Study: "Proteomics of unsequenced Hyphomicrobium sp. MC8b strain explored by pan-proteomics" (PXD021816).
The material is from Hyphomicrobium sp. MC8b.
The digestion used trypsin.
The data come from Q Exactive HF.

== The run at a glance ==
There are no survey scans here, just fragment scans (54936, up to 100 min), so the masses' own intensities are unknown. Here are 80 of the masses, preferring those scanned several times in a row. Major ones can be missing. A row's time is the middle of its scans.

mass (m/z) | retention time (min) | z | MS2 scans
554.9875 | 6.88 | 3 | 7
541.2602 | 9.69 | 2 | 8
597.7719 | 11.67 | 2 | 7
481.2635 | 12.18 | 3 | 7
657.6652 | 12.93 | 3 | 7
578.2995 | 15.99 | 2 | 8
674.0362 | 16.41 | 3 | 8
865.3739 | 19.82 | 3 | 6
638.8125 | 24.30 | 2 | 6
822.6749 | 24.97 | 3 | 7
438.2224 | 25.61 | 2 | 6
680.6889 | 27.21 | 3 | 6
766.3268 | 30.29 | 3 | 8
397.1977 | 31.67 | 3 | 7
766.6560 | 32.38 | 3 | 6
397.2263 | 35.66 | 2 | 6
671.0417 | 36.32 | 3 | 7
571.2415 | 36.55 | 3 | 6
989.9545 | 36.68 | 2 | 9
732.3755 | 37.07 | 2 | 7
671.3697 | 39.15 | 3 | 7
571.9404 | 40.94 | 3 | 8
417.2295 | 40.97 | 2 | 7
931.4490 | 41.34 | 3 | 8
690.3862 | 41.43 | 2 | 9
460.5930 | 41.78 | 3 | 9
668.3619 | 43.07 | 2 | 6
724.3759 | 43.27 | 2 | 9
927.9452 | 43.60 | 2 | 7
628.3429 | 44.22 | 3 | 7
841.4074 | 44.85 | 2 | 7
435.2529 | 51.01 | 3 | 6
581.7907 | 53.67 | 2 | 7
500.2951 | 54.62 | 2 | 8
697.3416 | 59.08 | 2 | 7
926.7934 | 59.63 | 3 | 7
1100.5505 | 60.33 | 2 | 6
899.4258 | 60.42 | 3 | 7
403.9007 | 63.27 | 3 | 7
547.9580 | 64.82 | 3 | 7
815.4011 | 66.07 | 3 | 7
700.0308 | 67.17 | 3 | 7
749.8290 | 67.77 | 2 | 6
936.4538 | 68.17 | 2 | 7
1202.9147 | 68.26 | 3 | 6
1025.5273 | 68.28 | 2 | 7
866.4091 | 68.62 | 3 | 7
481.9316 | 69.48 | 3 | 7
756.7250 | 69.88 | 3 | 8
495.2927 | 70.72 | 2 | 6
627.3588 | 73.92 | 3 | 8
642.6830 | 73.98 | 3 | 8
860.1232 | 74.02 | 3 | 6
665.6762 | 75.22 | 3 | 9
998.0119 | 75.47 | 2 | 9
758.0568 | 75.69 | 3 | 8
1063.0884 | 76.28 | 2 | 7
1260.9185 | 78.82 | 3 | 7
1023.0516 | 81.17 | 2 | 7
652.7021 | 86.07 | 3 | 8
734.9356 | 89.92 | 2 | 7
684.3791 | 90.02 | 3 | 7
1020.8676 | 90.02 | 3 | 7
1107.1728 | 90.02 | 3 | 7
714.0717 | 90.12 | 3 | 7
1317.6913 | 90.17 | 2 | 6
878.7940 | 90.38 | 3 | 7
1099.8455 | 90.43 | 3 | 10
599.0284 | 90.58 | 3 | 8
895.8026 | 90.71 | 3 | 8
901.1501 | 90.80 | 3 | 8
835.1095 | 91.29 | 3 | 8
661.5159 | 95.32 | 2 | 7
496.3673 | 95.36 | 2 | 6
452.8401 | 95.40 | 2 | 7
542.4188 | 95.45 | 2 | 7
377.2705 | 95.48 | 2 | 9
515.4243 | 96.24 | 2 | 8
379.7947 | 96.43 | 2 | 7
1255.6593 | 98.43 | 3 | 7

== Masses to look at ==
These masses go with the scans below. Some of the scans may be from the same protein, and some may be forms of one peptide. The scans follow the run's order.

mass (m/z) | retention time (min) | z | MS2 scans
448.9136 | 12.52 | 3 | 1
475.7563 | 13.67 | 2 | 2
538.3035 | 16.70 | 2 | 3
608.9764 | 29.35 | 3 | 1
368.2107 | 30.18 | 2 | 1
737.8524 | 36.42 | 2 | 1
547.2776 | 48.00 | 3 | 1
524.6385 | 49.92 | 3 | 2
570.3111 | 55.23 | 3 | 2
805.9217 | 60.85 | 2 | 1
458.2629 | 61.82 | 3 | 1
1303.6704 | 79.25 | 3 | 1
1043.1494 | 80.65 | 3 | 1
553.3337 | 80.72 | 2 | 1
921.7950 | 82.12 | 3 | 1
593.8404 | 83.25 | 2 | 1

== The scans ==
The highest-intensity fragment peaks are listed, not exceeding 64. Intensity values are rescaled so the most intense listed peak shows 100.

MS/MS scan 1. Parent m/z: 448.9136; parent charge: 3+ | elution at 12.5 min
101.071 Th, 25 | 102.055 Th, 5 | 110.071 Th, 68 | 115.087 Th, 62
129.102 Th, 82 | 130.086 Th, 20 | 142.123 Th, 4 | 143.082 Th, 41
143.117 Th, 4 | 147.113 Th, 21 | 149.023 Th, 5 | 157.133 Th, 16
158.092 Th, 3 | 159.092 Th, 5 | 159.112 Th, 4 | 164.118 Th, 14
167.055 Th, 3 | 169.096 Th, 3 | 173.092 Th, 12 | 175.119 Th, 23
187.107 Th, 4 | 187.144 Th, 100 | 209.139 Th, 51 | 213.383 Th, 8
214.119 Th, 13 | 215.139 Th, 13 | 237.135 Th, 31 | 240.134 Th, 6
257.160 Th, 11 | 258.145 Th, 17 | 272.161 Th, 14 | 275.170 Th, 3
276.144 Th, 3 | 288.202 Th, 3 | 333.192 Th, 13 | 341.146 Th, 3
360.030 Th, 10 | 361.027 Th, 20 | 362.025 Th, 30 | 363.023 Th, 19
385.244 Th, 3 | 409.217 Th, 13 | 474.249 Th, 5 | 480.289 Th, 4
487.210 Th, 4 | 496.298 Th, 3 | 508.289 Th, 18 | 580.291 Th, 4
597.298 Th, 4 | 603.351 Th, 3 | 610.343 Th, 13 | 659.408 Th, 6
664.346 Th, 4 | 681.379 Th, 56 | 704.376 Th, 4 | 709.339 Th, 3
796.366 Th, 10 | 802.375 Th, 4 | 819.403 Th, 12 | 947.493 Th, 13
Candidates, best first:
1. AAAAIKDNKEWK | high, 99%
Marked peaks: 102.055 Imm-E; 115.087 a2; 129.102 y1-H2O; 130.086 y1-NH3; 143.082 b2; 147.113 y1; 159.092 Imm-W; 214.119 b3; 333.192 y2; 474.249 y7++; 704.376 y5; 802.375 y6-NH3; 819.403 y6; 947.493 y7

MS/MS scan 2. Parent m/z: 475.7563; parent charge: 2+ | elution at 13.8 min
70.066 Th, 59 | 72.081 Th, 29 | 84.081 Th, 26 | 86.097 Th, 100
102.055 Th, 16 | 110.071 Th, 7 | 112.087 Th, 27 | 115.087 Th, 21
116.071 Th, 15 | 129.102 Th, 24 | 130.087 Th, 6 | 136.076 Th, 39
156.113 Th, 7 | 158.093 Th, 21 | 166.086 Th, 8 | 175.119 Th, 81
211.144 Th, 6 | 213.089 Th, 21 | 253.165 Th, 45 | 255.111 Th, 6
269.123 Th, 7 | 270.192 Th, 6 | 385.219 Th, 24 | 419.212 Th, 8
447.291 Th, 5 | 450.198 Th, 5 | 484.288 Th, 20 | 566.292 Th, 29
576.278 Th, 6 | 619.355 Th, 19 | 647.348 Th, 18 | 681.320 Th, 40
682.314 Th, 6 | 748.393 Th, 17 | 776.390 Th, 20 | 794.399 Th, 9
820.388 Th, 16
Candidates, best first:
1. IRDVYER | high, 99%
Marked peaks: 72.081 Imm-V; 86.097 Imm-L/I; 102.055 Imm-E; 112.087 Imm-R-NH3; 136.076 Imm-Y; 158.093 y1-NH3; 175.119 y1; 253.165 b2-NH3; 270.192 b2; 385.219 b3; 419.212 y6++; 450.198 y3-NH3; 484.288 b4; 566.292 y4; 619.355 a5; 647.348 b5; 681.320 y5; 748.393 a6; 776.390 b6; 820.388 y6-NH3

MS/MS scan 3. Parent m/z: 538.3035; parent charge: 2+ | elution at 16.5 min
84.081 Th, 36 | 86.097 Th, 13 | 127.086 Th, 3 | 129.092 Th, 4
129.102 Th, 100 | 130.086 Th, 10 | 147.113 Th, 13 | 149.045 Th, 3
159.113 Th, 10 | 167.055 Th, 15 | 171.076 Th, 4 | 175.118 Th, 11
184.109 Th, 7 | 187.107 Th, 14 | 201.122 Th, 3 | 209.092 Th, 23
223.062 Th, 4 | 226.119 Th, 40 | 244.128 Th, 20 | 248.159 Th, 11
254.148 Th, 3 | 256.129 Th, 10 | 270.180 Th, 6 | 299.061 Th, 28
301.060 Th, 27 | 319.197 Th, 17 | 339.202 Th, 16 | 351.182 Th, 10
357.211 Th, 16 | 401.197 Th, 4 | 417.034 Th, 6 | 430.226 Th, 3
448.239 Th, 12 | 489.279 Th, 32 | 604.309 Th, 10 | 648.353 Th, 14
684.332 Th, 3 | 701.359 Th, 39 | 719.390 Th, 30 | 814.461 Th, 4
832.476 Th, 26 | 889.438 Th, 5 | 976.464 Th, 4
Candidates, best first:
1. DKLATVEATK | high, 99%
Marked peaks: 84.081 Imm-K-NH3; 86.097 Imm-L/I; 129.102 y1-H2O; 130.086 y1-NH3; 147.113 y1; 226.119 b2-H2O; 244.128 b2; 248.159 y2; 319.197 y3; 339.202 b3-H2O; 357.211 b3; 430.226 y4-H2O; 448.239 y4; 648.353 y6; 719.390 y7; 814.461 y8-H2O; 832.476 y8

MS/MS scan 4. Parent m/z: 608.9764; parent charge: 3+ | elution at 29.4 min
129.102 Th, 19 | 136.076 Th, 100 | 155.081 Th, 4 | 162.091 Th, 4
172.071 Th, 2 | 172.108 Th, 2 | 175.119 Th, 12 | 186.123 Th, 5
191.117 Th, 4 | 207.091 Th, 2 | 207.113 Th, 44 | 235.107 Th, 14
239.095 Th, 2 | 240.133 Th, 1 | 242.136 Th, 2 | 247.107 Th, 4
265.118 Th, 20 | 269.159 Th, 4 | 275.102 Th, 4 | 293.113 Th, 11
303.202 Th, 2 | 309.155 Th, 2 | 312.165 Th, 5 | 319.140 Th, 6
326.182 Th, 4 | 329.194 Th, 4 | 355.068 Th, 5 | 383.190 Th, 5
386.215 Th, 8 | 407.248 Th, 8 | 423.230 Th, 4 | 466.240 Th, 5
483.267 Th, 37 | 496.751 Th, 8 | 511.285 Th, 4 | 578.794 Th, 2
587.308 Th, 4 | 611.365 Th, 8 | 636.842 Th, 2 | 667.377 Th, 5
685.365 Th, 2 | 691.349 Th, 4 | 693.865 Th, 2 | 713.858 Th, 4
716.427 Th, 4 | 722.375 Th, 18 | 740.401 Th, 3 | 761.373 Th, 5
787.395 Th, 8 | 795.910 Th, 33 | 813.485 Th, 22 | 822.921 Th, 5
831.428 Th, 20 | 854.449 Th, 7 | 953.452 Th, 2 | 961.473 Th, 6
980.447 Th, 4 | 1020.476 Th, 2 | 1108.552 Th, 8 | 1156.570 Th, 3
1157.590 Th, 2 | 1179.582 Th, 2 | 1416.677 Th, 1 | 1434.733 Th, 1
Candidates, best first:
1. YAFGNVYRNEKPGPGR | high, 99%
Marked peaks: 136.076 Imm-Y; 155.081 internal-PG; 172.071 internal-GN; 175.119 y1; 207.113 a2; 235.107 b2; 242.136 y5++; 309.155 internal-PGPG; 312.165 y3-NH3; 319.140 internal-FGN; 329.194 y3; 386.215 y4; 466.240 y5-NH3; 483.267 y5; 578.794 y10-NH3++; 587.308 y10++; 611.365 y6; 636.842 y11++; 693.865 y12++; 713.858 y13-NH3++; 722.375 y13++; 740.401 y7; 787.395 y14-NH3++; 795.910 y14++; 822.921 y15-NH3++; 831.428 y15++; 854.449 y8; 953.452 b8-H2O

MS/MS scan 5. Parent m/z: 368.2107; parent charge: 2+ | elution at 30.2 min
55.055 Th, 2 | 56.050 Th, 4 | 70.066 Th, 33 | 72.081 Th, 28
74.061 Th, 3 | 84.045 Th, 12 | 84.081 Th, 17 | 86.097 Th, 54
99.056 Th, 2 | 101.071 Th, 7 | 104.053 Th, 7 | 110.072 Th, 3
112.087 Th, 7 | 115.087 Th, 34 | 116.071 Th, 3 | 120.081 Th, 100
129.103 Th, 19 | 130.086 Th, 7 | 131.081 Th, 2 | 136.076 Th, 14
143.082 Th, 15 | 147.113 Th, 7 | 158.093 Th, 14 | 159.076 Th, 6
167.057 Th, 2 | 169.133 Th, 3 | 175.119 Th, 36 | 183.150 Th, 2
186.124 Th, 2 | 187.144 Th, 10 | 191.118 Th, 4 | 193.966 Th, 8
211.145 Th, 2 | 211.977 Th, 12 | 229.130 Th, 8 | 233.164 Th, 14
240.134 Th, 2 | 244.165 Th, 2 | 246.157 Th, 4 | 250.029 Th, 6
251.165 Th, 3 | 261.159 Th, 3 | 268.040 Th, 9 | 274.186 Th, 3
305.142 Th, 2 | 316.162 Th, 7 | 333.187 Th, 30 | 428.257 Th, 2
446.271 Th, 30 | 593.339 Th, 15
Candidates, best first:
1. AAFLSAR | fairly high, 85%
Marked peaks: 86.097 Imm-L/I; 112.087 Imm-R-NH3; 115.087 a2; 120.081 Imm-F; 131.081 internal-SA-CO; 143.082 b2; 158.093 y1-NH3; 159.076 internal-SA; 175.119 y1; 229.130 y2-NH3; 233.164 internal-FL-CO; 246.157 y2; 261.159 internal-FL; 316.162 y3-NH3; 333.187 y3; 428.257 y4-H2O; 446.271 y4; 593.339 y5

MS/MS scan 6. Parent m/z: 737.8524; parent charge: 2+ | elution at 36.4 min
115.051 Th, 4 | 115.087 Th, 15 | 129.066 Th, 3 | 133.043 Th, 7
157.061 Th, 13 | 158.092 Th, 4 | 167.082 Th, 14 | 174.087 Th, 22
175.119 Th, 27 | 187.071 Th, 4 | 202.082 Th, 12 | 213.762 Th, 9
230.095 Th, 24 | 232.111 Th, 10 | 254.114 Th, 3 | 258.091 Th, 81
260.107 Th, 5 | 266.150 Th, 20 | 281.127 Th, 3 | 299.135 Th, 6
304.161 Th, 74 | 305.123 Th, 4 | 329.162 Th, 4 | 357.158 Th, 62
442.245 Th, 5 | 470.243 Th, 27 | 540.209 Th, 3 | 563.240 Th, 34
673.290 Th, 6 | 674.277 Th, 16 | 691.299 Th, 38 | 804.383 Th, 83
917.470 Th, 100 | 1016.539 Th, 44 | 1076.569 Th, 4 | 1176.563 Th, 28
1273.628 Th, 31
Candidates, best first:
1. NSPC[Carbamidomethyl]VIIQGSDER | high, 99%
Marked peaks: 133.043 Imm-C(cam); 158.092 y1-NH3; 174.087 a2; 175.119 y1; 202.082 b2; 230.095 internal-PC[Carbamidomethyl]-CO; 232.111 internal-C[Carbamidomethyl]V-CO; 258.091 internal-PC[Carbamidomethyl]; 260.107 internal-C[Carbamidomethyl]V; 281.127 b3-H2O; 299.135 b3; 304.161 y2; 357.158 internal-PC[Carbamidomethyl]V; 470.243 internal-PC[Carbamidomethyl]VI; 563.240 y5; 673.290 y6-H2O; 674.277 y6-NH3; 691.299 y6; 804.383 y7; 917.470 y8; 1016.539 y9; 1176.563 y10; 1273.628 y11

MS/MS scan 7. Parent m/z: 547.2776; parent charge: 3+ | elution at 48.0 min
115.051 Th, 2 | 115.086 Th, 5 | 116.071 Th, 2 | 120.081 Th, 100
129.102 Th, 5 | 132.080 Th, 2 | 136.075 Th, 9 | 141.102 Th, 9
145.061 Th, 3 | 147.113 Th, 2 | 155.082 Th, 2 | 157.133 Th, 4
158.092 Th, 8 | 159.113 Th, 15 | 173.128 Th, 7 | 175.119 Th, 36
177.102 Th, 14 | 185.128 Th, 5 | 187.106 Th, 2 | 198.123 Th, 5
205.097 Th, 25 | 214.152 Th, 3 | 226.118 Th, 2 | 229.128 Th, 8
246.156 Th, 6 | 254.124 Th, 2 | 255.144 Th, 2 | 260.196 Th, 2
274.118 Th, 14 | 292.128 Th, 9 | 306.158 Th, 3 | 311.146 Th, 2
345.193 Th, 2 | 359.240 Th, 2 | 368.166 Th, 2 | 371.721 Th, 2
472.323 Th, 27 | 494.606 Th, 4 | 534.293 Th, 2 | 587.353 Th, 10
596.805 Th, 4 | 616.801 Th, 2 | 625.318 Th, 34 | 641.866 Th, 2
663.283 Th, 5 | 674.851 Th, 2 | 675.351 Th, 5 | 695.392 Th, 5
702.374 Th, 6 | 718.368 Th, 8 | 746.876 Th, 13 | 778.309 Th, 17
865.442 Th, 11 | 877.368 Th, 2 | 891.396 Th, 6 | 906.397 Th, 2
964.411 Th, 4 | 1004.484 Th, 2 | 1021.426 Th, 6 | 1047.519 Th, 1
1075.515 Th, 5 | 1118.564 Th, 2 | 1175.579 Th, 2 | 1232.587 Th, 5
Candidates, best first: no peptide assigned

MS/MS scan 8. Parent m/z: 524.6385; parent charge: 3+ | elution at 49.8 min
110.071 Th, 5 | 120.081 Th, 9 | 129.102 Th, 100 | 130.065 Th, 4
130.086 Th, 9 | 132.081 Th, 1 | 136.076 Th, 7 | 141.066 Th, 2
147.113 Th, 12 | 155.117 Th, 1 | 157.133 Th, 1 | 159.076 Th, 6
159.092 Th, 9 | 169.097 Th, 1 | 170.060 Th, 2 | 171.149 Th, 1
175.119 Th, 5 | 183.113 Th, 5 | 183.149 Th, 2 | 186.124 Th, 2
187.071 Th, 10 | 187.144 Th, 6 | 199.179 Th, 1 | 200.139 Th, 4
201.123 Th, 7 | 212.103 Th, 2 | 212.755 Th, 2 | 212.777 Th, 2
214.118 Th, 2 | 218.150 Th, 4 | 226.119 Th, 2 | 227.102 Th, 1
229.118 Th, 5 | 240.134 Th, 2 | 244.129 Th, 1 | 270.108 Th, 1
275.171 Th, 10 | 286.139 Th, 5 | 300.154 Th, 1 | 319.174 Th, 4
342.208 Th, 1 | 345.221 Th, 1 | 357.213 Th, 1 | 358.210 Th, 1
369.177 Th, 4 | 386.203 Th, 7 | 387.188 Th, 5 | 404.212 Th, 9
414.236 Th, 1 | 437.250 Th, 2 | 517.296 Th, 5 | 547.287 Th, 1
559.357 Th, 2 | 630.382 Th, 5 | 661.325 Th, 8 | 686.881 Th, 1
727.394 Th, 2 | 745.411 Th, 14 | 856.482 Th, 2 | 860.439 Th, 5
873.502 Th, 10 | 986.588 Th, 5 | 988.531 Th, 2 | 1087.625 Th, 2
Candidates, best first:
1. AKGEVTIKDLIEGAK | high, 99%
Marked peaks: 120.081 b3-H2O++; 129.102 y1-H2O; 130.086 y1-NH3; 147.113 y1; 183.113 b2-NH3; 200.139 b2; 201.123 y2-NH3; 218.150 y2; 240.134 b3-NH3; 275.171 y3; 286.139 internal-GEV; 300.154 internal-IEG; 357.213 internal-IKD; 358.210 a4; 369.177 b4-NH3; 386.203 b4; 387.188 y4-NH3; 404.212 y4; 414.236 internal-KGEV; 437.250 y8++; 517.296 y5; 630.382 y6; 686.881 y13++; 727.394 y7-H2O; 745.411 y7; 856.482 y8-NH3; 873.502 y8; 986.588 y9; 1087.625 y10

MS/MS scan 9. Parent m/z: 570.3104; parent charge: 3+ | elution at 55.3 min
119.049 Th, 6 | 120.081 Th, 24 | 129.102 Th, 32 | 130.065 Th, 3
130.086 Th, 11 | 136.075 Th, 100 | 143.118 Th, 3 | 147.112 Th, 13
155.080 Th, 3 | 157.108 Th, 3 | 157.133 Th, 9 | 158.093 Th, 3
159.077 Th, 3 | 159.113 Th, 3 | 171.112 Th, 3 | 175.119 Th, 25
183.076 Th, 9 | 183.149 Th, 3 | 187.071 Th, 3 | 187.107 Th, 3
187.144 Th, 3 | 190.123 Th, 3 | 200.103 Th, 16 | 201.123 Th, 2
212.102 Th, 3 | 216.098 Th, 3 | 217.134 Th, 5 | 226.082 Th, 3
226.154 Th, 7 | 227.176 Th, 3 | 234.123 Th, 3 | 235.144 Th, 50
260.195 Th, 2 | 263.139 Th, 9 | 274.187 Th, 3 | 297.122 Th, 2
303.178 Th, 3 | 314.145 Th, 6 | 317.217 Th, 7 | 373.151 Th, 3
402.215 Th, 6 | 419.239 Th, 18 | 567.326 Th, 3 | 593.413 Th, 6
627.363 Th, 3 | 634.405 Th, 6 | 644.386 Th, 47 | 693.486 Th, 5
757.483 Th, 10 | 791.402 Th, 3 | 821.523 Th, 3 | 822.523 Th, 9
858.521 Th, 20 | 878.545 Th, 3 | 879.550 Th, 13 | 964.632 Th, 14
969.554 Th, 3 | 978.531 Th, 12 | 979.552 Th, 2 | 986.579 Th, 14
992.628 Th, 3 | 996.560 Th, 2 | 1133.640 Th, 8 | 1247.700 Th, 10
Candidates, best first:
1. YVAQNFQTLPKPFR | high, 99%
Marked peaks: 120.081 Imm-F; 136.075 Imm-Y; 143.118 internal-VA-CO; 157.108 y1-H2O; 158.093 y1-NH3; 171.112 internal-VA; 175.119 y1; 200.103 internal-AQ; 226.154 internal-PK; 235.144 a2; 263.139 b2; 314.145 internal-AQN; 402.215 y3-NH3; 419.239 y3; 567.326 y9++; 627.363 y5-NH3; 644.386 y5; 858.521 y7; 969.554 y8-NH3; 986.579 y8; 1133.640 y9; 1247.700 y10

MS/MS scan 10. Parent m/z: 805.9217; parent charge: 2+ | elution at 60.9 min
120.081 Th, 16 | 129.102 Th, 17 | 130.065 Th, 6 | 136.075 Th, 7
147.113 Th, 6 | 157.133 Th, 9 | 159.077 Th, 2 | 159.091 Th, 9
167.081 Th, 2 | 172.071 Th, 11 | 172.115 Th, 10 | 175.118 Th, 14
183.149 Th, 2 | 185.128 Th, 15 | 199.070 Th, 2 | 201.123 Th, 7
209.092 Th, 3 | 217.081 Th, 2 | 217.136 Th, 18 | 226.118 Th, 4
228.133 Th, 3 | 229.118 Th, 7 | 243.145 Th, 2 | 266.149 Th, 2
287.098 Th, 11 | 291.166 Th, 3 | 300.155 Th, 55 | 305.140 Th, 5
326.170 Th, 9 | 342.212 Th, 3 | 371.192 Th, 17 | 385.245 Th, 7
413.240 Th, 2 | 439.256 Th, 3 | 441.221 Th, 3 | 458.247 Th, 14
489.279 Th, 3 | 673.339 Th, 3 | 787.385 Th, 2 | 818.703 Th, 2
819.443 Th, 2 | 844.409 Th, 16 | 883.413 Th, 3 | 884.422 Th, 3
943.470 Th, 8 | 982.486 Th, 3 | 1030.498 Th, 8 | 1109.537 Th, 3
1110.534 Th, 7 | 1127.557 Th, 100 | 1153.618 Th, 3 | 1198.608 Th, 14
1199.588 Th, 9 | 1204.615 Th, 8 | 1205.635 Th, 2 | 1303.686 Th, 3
Candidates, best first:
1. LADLAPSVGNSQPWR | high, 99%
Marked peaks: 157.133 a2; 159.091 Imm-W; 172.071 internal-GN; 175.118 y1; 185.128 b2; 201.123 internal-DL-CO; 226.118 internal-QP; 229.118 internal-DL; 300.155 b3; 371.192 internal-ADLA; 385.245 a4; 413.240 b4; 441.221 y3-NH3; 458.247 y3; 673.339 y5; 787.385 y6; 844.409 y7; 943.470 y8; 1030.498 y9; 1109.537 y10-H2O; 1110.534 y10-NH3; 1127.557 y10; 1198.608 y11

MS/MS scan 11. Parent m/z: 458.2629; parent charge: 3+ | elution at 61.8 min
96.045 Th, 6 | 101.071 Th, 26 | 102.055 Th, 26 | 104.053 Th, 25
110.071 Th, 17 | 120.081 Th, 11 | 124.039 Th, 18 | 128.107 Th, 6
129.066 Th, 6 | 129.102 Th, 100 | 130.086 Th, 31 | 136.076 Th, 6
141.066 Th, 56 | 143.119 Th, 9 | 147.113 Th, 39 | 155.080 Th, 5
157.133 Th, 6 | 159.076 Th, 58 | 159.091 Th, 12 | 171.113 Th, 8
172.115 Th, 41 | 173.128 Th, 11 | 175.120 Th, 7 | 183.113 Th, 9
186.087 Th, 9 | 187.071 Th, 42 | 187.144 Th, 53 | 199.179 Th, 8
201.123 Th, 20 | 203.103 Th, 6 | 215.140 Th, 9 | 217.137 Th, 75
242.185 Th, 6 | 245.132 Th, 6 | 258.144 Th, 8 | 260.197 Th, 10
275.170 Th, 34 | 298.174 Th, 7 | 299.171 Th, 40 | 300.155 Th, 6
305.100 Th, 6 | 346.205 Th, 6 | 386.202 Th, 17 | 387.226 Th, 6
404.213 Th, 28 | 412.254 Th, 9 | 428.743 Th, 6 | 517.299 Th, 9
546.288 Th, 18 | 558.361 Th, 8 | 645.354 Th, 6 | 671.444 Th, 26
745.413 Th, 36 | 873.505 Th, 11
Against scan 8, the neutral mass is about 199.13 Da lighter. Recurring here: that scan's y1, y3, y4, y5, y7 and y8. Moved by the same mass: scan 8's b4 to 187.071 (b2 here).
Candidates, best first:
1. GEVTIKDLIEGAK | fairly high, 95%
Marked peaks: 102.055 Imm-E; 129.102 y1-H2O; 130.086 y1-NH3; 147.113 y1; 159.076 a2; 187.071 b2; 201.123 y2-NH3; 258.144 a3; 275.170 y3; 300.155 internal-IEG; 386.202 y4-H2O; 404.213 y4; 428.743 b8++; 517.299 y5; 745.413 y7; 873.505 y8
Probable second peptide in the scan: TTLALQVVAEAQK, 3+, precursor 457.93. Ions: 203.103 b2; 346.205 y3; 387.226 b4; 546.288 y5; 645.354 y6

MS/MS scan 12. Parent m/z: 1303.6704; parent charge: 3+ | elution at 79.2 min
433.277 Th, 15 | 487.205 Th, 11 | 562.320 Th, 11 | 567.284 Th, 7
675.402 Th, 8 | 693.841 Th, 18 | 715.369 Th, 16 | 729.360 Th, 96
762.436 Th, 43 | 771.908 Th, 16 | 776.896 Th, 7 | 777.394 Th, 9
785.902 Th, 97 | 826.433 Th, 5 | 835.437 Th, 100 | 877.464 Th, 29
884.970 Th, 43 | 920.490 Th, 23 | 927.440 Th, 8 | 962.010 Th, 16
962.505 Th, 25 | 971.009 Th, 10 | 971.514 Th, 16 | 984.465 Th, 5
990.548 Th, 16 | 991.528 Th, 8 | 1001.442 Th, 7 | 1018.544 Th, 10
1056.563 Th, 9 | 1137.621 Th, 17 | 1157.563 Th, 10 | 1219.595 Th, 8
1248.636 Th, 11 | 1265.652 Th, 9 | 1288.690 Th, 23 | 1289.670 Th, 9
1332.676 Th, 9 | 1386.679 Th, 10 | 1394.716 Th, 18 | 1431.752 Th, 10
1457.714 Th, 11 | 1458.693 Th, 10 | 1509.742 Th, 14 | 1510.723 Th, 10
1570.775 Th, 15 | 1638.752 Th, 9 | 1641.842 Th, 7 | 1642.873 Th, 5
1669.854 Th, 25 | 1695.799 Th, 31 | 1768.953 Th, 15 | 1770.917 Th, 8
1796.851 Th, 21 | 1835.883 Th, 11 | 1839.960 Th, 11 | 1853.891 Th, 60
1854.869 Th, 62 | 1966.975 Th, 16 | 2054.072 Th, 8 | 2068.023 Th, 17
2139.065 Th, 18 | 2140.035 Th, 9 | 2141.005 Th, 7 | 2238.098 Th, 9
Candidates, best first:
1. THGSALFTRGETQALVVATLGTGEDEQFIDSLEGTKK with an M+2 precursor | high, 99%
Marked peaks: 433.277 y4; 562.320 y5; 567.284 b6; 675.402 y6; 693.841 b13++; 729.360 b14++; 762.436 y7; 776.896 b15-H2O++; 777.394 b15-NH3++; 785.902 b15++; 826.433 b16-H2O++; 835.437 b16++; 877.464 y8; 884.970 b17++; 920.490 b18++; 927.440 y17++; 962.010 b19-H2O++; 962.505 b19-NH3++; 971.009 b19++; 971.514 b9; 990.548 y9; 1018.544 b20-H2O++; 1137.621 y10; 1157.563 b11; 1248.636 y11-NH3; 1265.652 y11; 1386.679 b13; 1394.716 y12; 1457.714 b14; 1509.742 y13; 1570.775 b15; 1669.854 b16; 1695.799 y15; 1768.953 b17; 1796.851 y16; 1835.883 y17-H2O; 1839.960 b18; 1853.891 y17; 1966.975 y18; 2054.072 b20; 2068.023 y19; 2139.065 y20; 2238.098 y21

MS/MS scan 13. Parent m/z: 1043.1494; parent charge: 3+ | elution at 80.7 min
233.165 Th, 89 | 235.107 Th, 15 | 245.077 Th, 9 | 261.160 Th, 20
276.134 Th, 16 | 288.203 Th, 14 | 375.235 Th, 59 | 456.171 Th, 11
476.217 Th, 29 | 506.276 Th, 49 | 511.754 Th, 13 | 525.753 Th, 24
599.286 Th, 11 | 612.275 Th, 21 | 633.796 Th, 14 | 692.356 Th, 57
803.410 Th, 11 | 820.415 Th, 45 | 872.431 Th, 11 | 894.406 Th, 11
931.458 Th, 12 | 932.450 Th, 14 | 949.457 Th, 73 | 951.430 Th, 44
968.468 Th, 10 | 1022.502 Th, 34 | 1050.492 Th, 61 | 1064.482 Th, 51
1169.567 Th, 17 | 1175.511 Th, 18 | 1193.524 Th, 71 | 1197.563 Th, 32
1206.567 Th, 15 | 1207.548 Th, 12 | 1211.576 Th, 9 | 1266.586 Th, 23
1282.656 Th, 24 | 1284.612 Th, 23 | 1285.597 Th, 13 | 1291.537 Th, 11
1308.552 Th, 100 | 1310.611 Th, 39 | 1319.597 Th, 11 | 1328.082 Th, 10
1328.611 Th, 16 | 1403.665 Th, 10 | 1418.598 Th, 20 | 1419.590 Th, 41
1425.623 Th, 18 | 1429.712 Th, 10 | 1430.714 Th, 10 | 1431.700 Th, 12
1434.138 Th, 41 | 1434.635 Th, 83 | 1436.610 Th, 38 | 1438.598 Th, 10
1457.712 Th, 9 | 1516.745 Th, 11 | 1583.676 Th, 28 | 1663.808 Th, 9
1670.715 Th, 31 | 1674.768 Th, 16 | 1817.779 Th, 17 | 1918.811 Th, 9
Candidates, best first:
1. FLPDQDRPNAGVFSFQDEDEQWMSLR | high, 99%
Marked peaks: 233.165 a2; 235.107 internal-FS; 245.077 internal-DE; 261.160 b2; 276.134 internal-FQ; 288.203 y2; 375.235 y3; 456.171 internal-PDQD; 506.276 y4; 612.275 internal-PDQDR; 692.356 y5; 820.415 y6; 872.431 b7; 949.457 y7; 1064.482 y8; 1175.511 y9-H2O; 1193.524 y9; 1211.576 b11; 1291.537 y10-NH3; 1308.552 y10; 1418.598 y11-H2O; 1419.590 y11-NH3; 1425.623 y24-NH3++; 1434.138 y24++; 1434.635 y24++ isotope; 1436.610 y11; 1457.712 b13; 1583.676 y12; 1670.715 y13; 1817.779 y14

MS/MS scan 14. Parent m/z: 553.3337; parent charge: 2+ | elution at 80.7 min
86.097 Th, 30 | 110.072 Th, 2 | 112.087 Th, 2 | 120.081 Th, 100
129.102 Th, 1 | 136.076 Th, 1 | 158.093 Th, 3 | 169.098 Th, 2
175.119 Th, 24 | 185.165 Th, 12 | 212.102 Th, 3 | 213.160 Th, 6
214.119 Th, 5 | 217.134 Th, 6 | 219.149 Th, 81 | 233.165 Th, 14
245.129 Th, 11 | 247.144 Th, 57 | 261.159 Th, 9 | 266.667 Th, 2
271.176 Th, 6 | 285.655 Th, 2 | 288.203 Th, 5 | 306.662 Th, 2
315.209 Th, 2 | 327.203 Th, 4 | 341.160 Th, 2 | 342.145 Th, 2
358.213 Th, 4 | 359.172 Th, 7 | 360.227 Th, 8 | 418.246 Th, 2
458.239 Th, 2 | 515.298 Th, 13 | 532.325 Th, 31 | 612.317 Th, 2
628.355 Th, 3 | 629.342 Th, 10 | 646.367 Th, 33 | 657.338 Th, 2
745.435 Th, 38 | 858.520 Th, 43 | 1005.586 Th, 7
Candidates, best first:
1. VFLVNPFIR with an M+1 precursor | high, 99%
Marked peaks: 86.097 Imm-L/I; 112.087 Imm-R-NH3; 120.081 Imm-F; 158.093 y1-NH3; 175.119 y1; 185.165 internal-LV-CO; 212.102 internal-NP; 213.160 internal-LV; 214.119 internal-VN; 217.134 internal-PF-CO; 219.149 a2; 233.165 internal-FL-CO; 245.129 internal-PF; 247.144 b2; 261.159 internal-FL; 266.667 y4++; 271.176 y2-NH3; 288.203 y2; 327.203 internal-LVN; 358.213 internal-PFI; 359.172 internal-NPF; 360.227 b3; 418.246 y3-NH3; 458.239 internal-VNPF; 515.298 y4-NH3; 532.325 y4; 629.342 y5-NH3; 646.367 y5; 745.435 y6; 858.520 y7; 1005.586 y8

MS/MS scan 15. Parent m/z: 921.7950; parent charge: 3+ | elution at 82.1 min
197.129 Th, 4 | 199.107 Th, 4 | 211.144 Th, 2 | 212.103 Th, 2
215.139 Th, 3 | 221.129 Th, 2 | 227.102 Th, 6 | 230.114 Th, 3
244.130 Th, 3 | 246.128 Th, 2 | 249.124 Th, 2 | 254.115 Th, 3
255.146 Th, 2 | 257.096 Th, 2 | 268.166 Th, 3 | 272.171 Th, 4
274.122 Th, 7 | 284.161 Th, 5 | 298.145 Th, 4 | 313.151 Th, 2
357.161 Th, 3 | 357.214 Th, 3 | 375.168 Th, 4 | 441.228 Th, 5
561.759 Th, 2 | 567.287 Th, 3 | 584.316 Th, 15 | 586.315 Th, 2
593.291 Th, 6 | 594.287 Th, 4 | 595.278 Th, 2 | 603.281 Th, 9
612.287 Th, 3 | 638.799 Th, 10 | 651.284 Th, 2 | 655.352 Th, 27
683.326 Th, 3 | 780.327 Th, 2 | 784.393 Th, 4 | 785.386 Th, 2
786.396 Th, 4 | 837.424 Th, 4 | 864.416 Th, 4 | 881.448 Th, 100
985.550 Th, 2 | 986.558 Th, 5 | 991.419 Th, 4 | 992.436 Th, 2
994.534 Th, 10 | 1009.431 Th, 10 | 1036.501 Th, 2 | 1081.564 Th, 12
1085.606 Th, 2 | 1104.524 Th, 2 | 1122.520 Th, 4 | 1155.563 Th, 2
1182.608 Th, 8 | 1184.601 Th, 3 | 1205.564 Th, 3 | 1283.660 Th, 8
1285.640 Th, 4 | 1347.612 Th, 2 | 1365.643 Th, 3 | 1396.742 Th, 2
Candidates, best first:
1. LC[Carbamidomethyl]TFEETGAITAALTTSIPEAPNTPR with an M+2 precursor | high, 99%
Marked peaks: 197.129 internal-IT-H2O; 199.107 internal-TP; 211.144 internal-IP; 212.103 internal-PN; 215.139 internal-IT; 221.129 internal-TF-CO; 227.102 internal-PE; 230.114 internal-TGA; 244.130 internal-TAA; 246.128 a2; 249.124 internal-TF; 255.146 y2-NH3; 272.171 y2; 274.122 b2; 313.151 internal-PNT; 357.161 b3-H2O; 357.214 internal-AITA; 375.168 b3; 441.228 y8++; 567.287 y5-NH3; 584.316 y5; 651.284 b5; 655.352 y6; 780.327 b6; 784.393 y7; 864.416 y8-NH3; 881.448 y8; 991.419 b9-H2O; 994.534 y9; 1009.431 b9; 1081.564 y10; 1122.520 b10; 1182.608 y11; 1205.564 b11-H2O; 1283.660 y12; 1347.612 b13-H2O; 1365.643 b13; 1396.742 y13

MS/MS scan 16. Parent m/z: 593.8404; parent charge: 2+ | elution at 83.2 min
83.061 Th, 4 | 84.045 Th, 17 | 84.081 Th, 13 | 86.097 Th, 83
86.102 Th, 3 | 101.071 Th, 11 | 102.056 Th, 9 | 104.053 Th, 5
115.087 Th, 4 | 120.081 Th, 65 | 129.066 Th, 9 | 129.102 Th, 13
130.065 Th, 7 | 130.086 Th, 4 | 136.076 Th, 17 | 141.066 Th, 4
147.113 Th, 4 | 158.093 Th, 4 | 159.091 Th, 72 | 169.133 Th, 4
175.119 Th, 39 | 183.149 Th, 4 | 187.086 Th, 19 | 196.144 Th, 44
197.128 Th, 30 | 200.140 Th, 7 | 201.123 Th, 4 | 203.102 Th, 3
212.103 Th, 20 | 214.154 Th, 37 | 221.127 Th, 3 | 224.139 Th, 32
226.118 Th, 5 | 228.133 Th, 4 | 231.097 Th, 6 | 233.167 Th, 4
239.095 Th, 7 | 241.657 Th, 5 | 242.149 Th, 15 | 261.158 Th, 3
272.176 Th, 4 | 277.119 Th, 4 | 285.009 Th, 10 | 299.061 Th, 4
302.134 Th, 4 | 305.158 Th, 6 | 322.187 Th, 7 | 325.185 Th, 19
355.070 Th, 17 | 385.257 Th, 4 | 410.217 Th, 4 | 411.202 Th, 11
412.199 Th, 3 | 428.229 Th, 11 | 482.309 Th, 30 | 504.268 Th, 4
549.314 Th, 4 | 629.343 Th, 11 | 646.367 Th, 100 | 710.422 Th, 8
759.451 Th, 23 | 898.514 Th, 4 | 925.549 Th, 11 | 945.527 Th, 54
Candidates, best first:
1. QLWLPNLFR | low, 50%
2. QIWLPNLFR | low, 50%
I/L variants: identical fragment masses.
Marked peaks for the leading candidate: 84.045 Imm-Q-NH3; 86.097 Imm-L/I; 101.071 a1; 120.081 Imm-F; 158.093 y1-NH3; 159.091 Imm-W; 175.119 y1; 200.140 internal-NL-CO; 212.103 internal-PN; 214.154 a2; 224.139 b2-H2O; 228.133 internal-NL; 233.167 internal-LF-CO; 242.149 b2; 261.158 internal-LF; 305.158 y2-NH3; 322.187 y2; 325.185 internal-LPN; 410.217 b3-H2O; 411.202 b3-NH3; 428.229 b3; 549.314 y4; 629.343 y5-NH3; 646.367 y5; 759.451 y6; 945.527 y7

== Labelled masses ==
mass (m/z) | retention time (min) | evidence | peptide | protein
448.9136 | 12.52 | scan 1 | AAAAIKDNKEWK | hisS
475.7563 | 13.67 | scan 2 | IRDVYER | a variant or close relative of hisS
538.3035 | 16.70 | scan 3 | DKLATVEATK | -
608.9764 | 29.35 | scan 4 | YAFGNVYRNEKPGPGR | hisS
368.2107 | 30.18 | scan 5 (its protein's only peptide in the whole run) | AAFLSAR | Cation efflux family protein (A0A1I7NWN1) (rests on one peptide)
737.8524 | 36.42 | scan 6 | NSPC[Carbamidomethyl]VIIQGSDER | hisS
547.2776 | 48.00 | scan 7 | unknown | -
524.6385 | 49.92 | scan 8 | AKGEVTIKDLIEGAK | hisS
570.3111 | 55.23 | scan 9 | YVAQNFQTLPKPFR | a variant or close relative of hisS
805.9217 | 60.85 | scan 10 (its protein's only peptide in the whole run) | LADLAPSVGNSQPWR | uroporphyrinogen-III C-methyltransferase (A0A1I7MVT6) (rests on one peptide)
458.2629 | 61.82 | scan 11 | GEVTIKDLIEGAK | hisS
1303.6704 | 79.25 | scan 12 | THGSALFTRGETQALVVATLGTGEDEQFIDSLEGTKK with an M+2 precursor | -
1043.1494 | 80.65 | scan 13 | FLPDQDRPNAGVFSFQDEDEQWMSLR | hisS
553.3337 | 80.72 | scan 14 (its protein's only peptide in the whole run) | VFLVNPFIR with an M+1 precursor | Fatty acid desaturase (A0A1I7N0M9) (rests on one peptide)
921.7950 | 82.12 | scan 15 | LC[Carbamidomethyl]TFEETGAITAALTTSIPEAPNTPR with an M+2 precursor | -
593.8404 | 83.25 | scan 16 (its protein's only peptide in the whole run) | QLWLPNLFR (I or L uncertain) | Fatty acid desaturase (A0A1I7N0M9) (rests on one peptide)

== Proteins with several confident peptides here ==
- Scans 1, 2, 4, 6, 8, 9, 11 and 13: 8 peptides of Histidine--tRNA ligase (hisS, A0A1I7NLC5, Hyphomicrobium facile) or of its close relatives.
- Scans 14 and 16: 2 peptides of Fatty acid desaturase (SAMN04488557_0952, A0A1I7N0M9, Hyphomicrobium facile). These scans cover residues 184-192 and 352-360 of its 469 residues.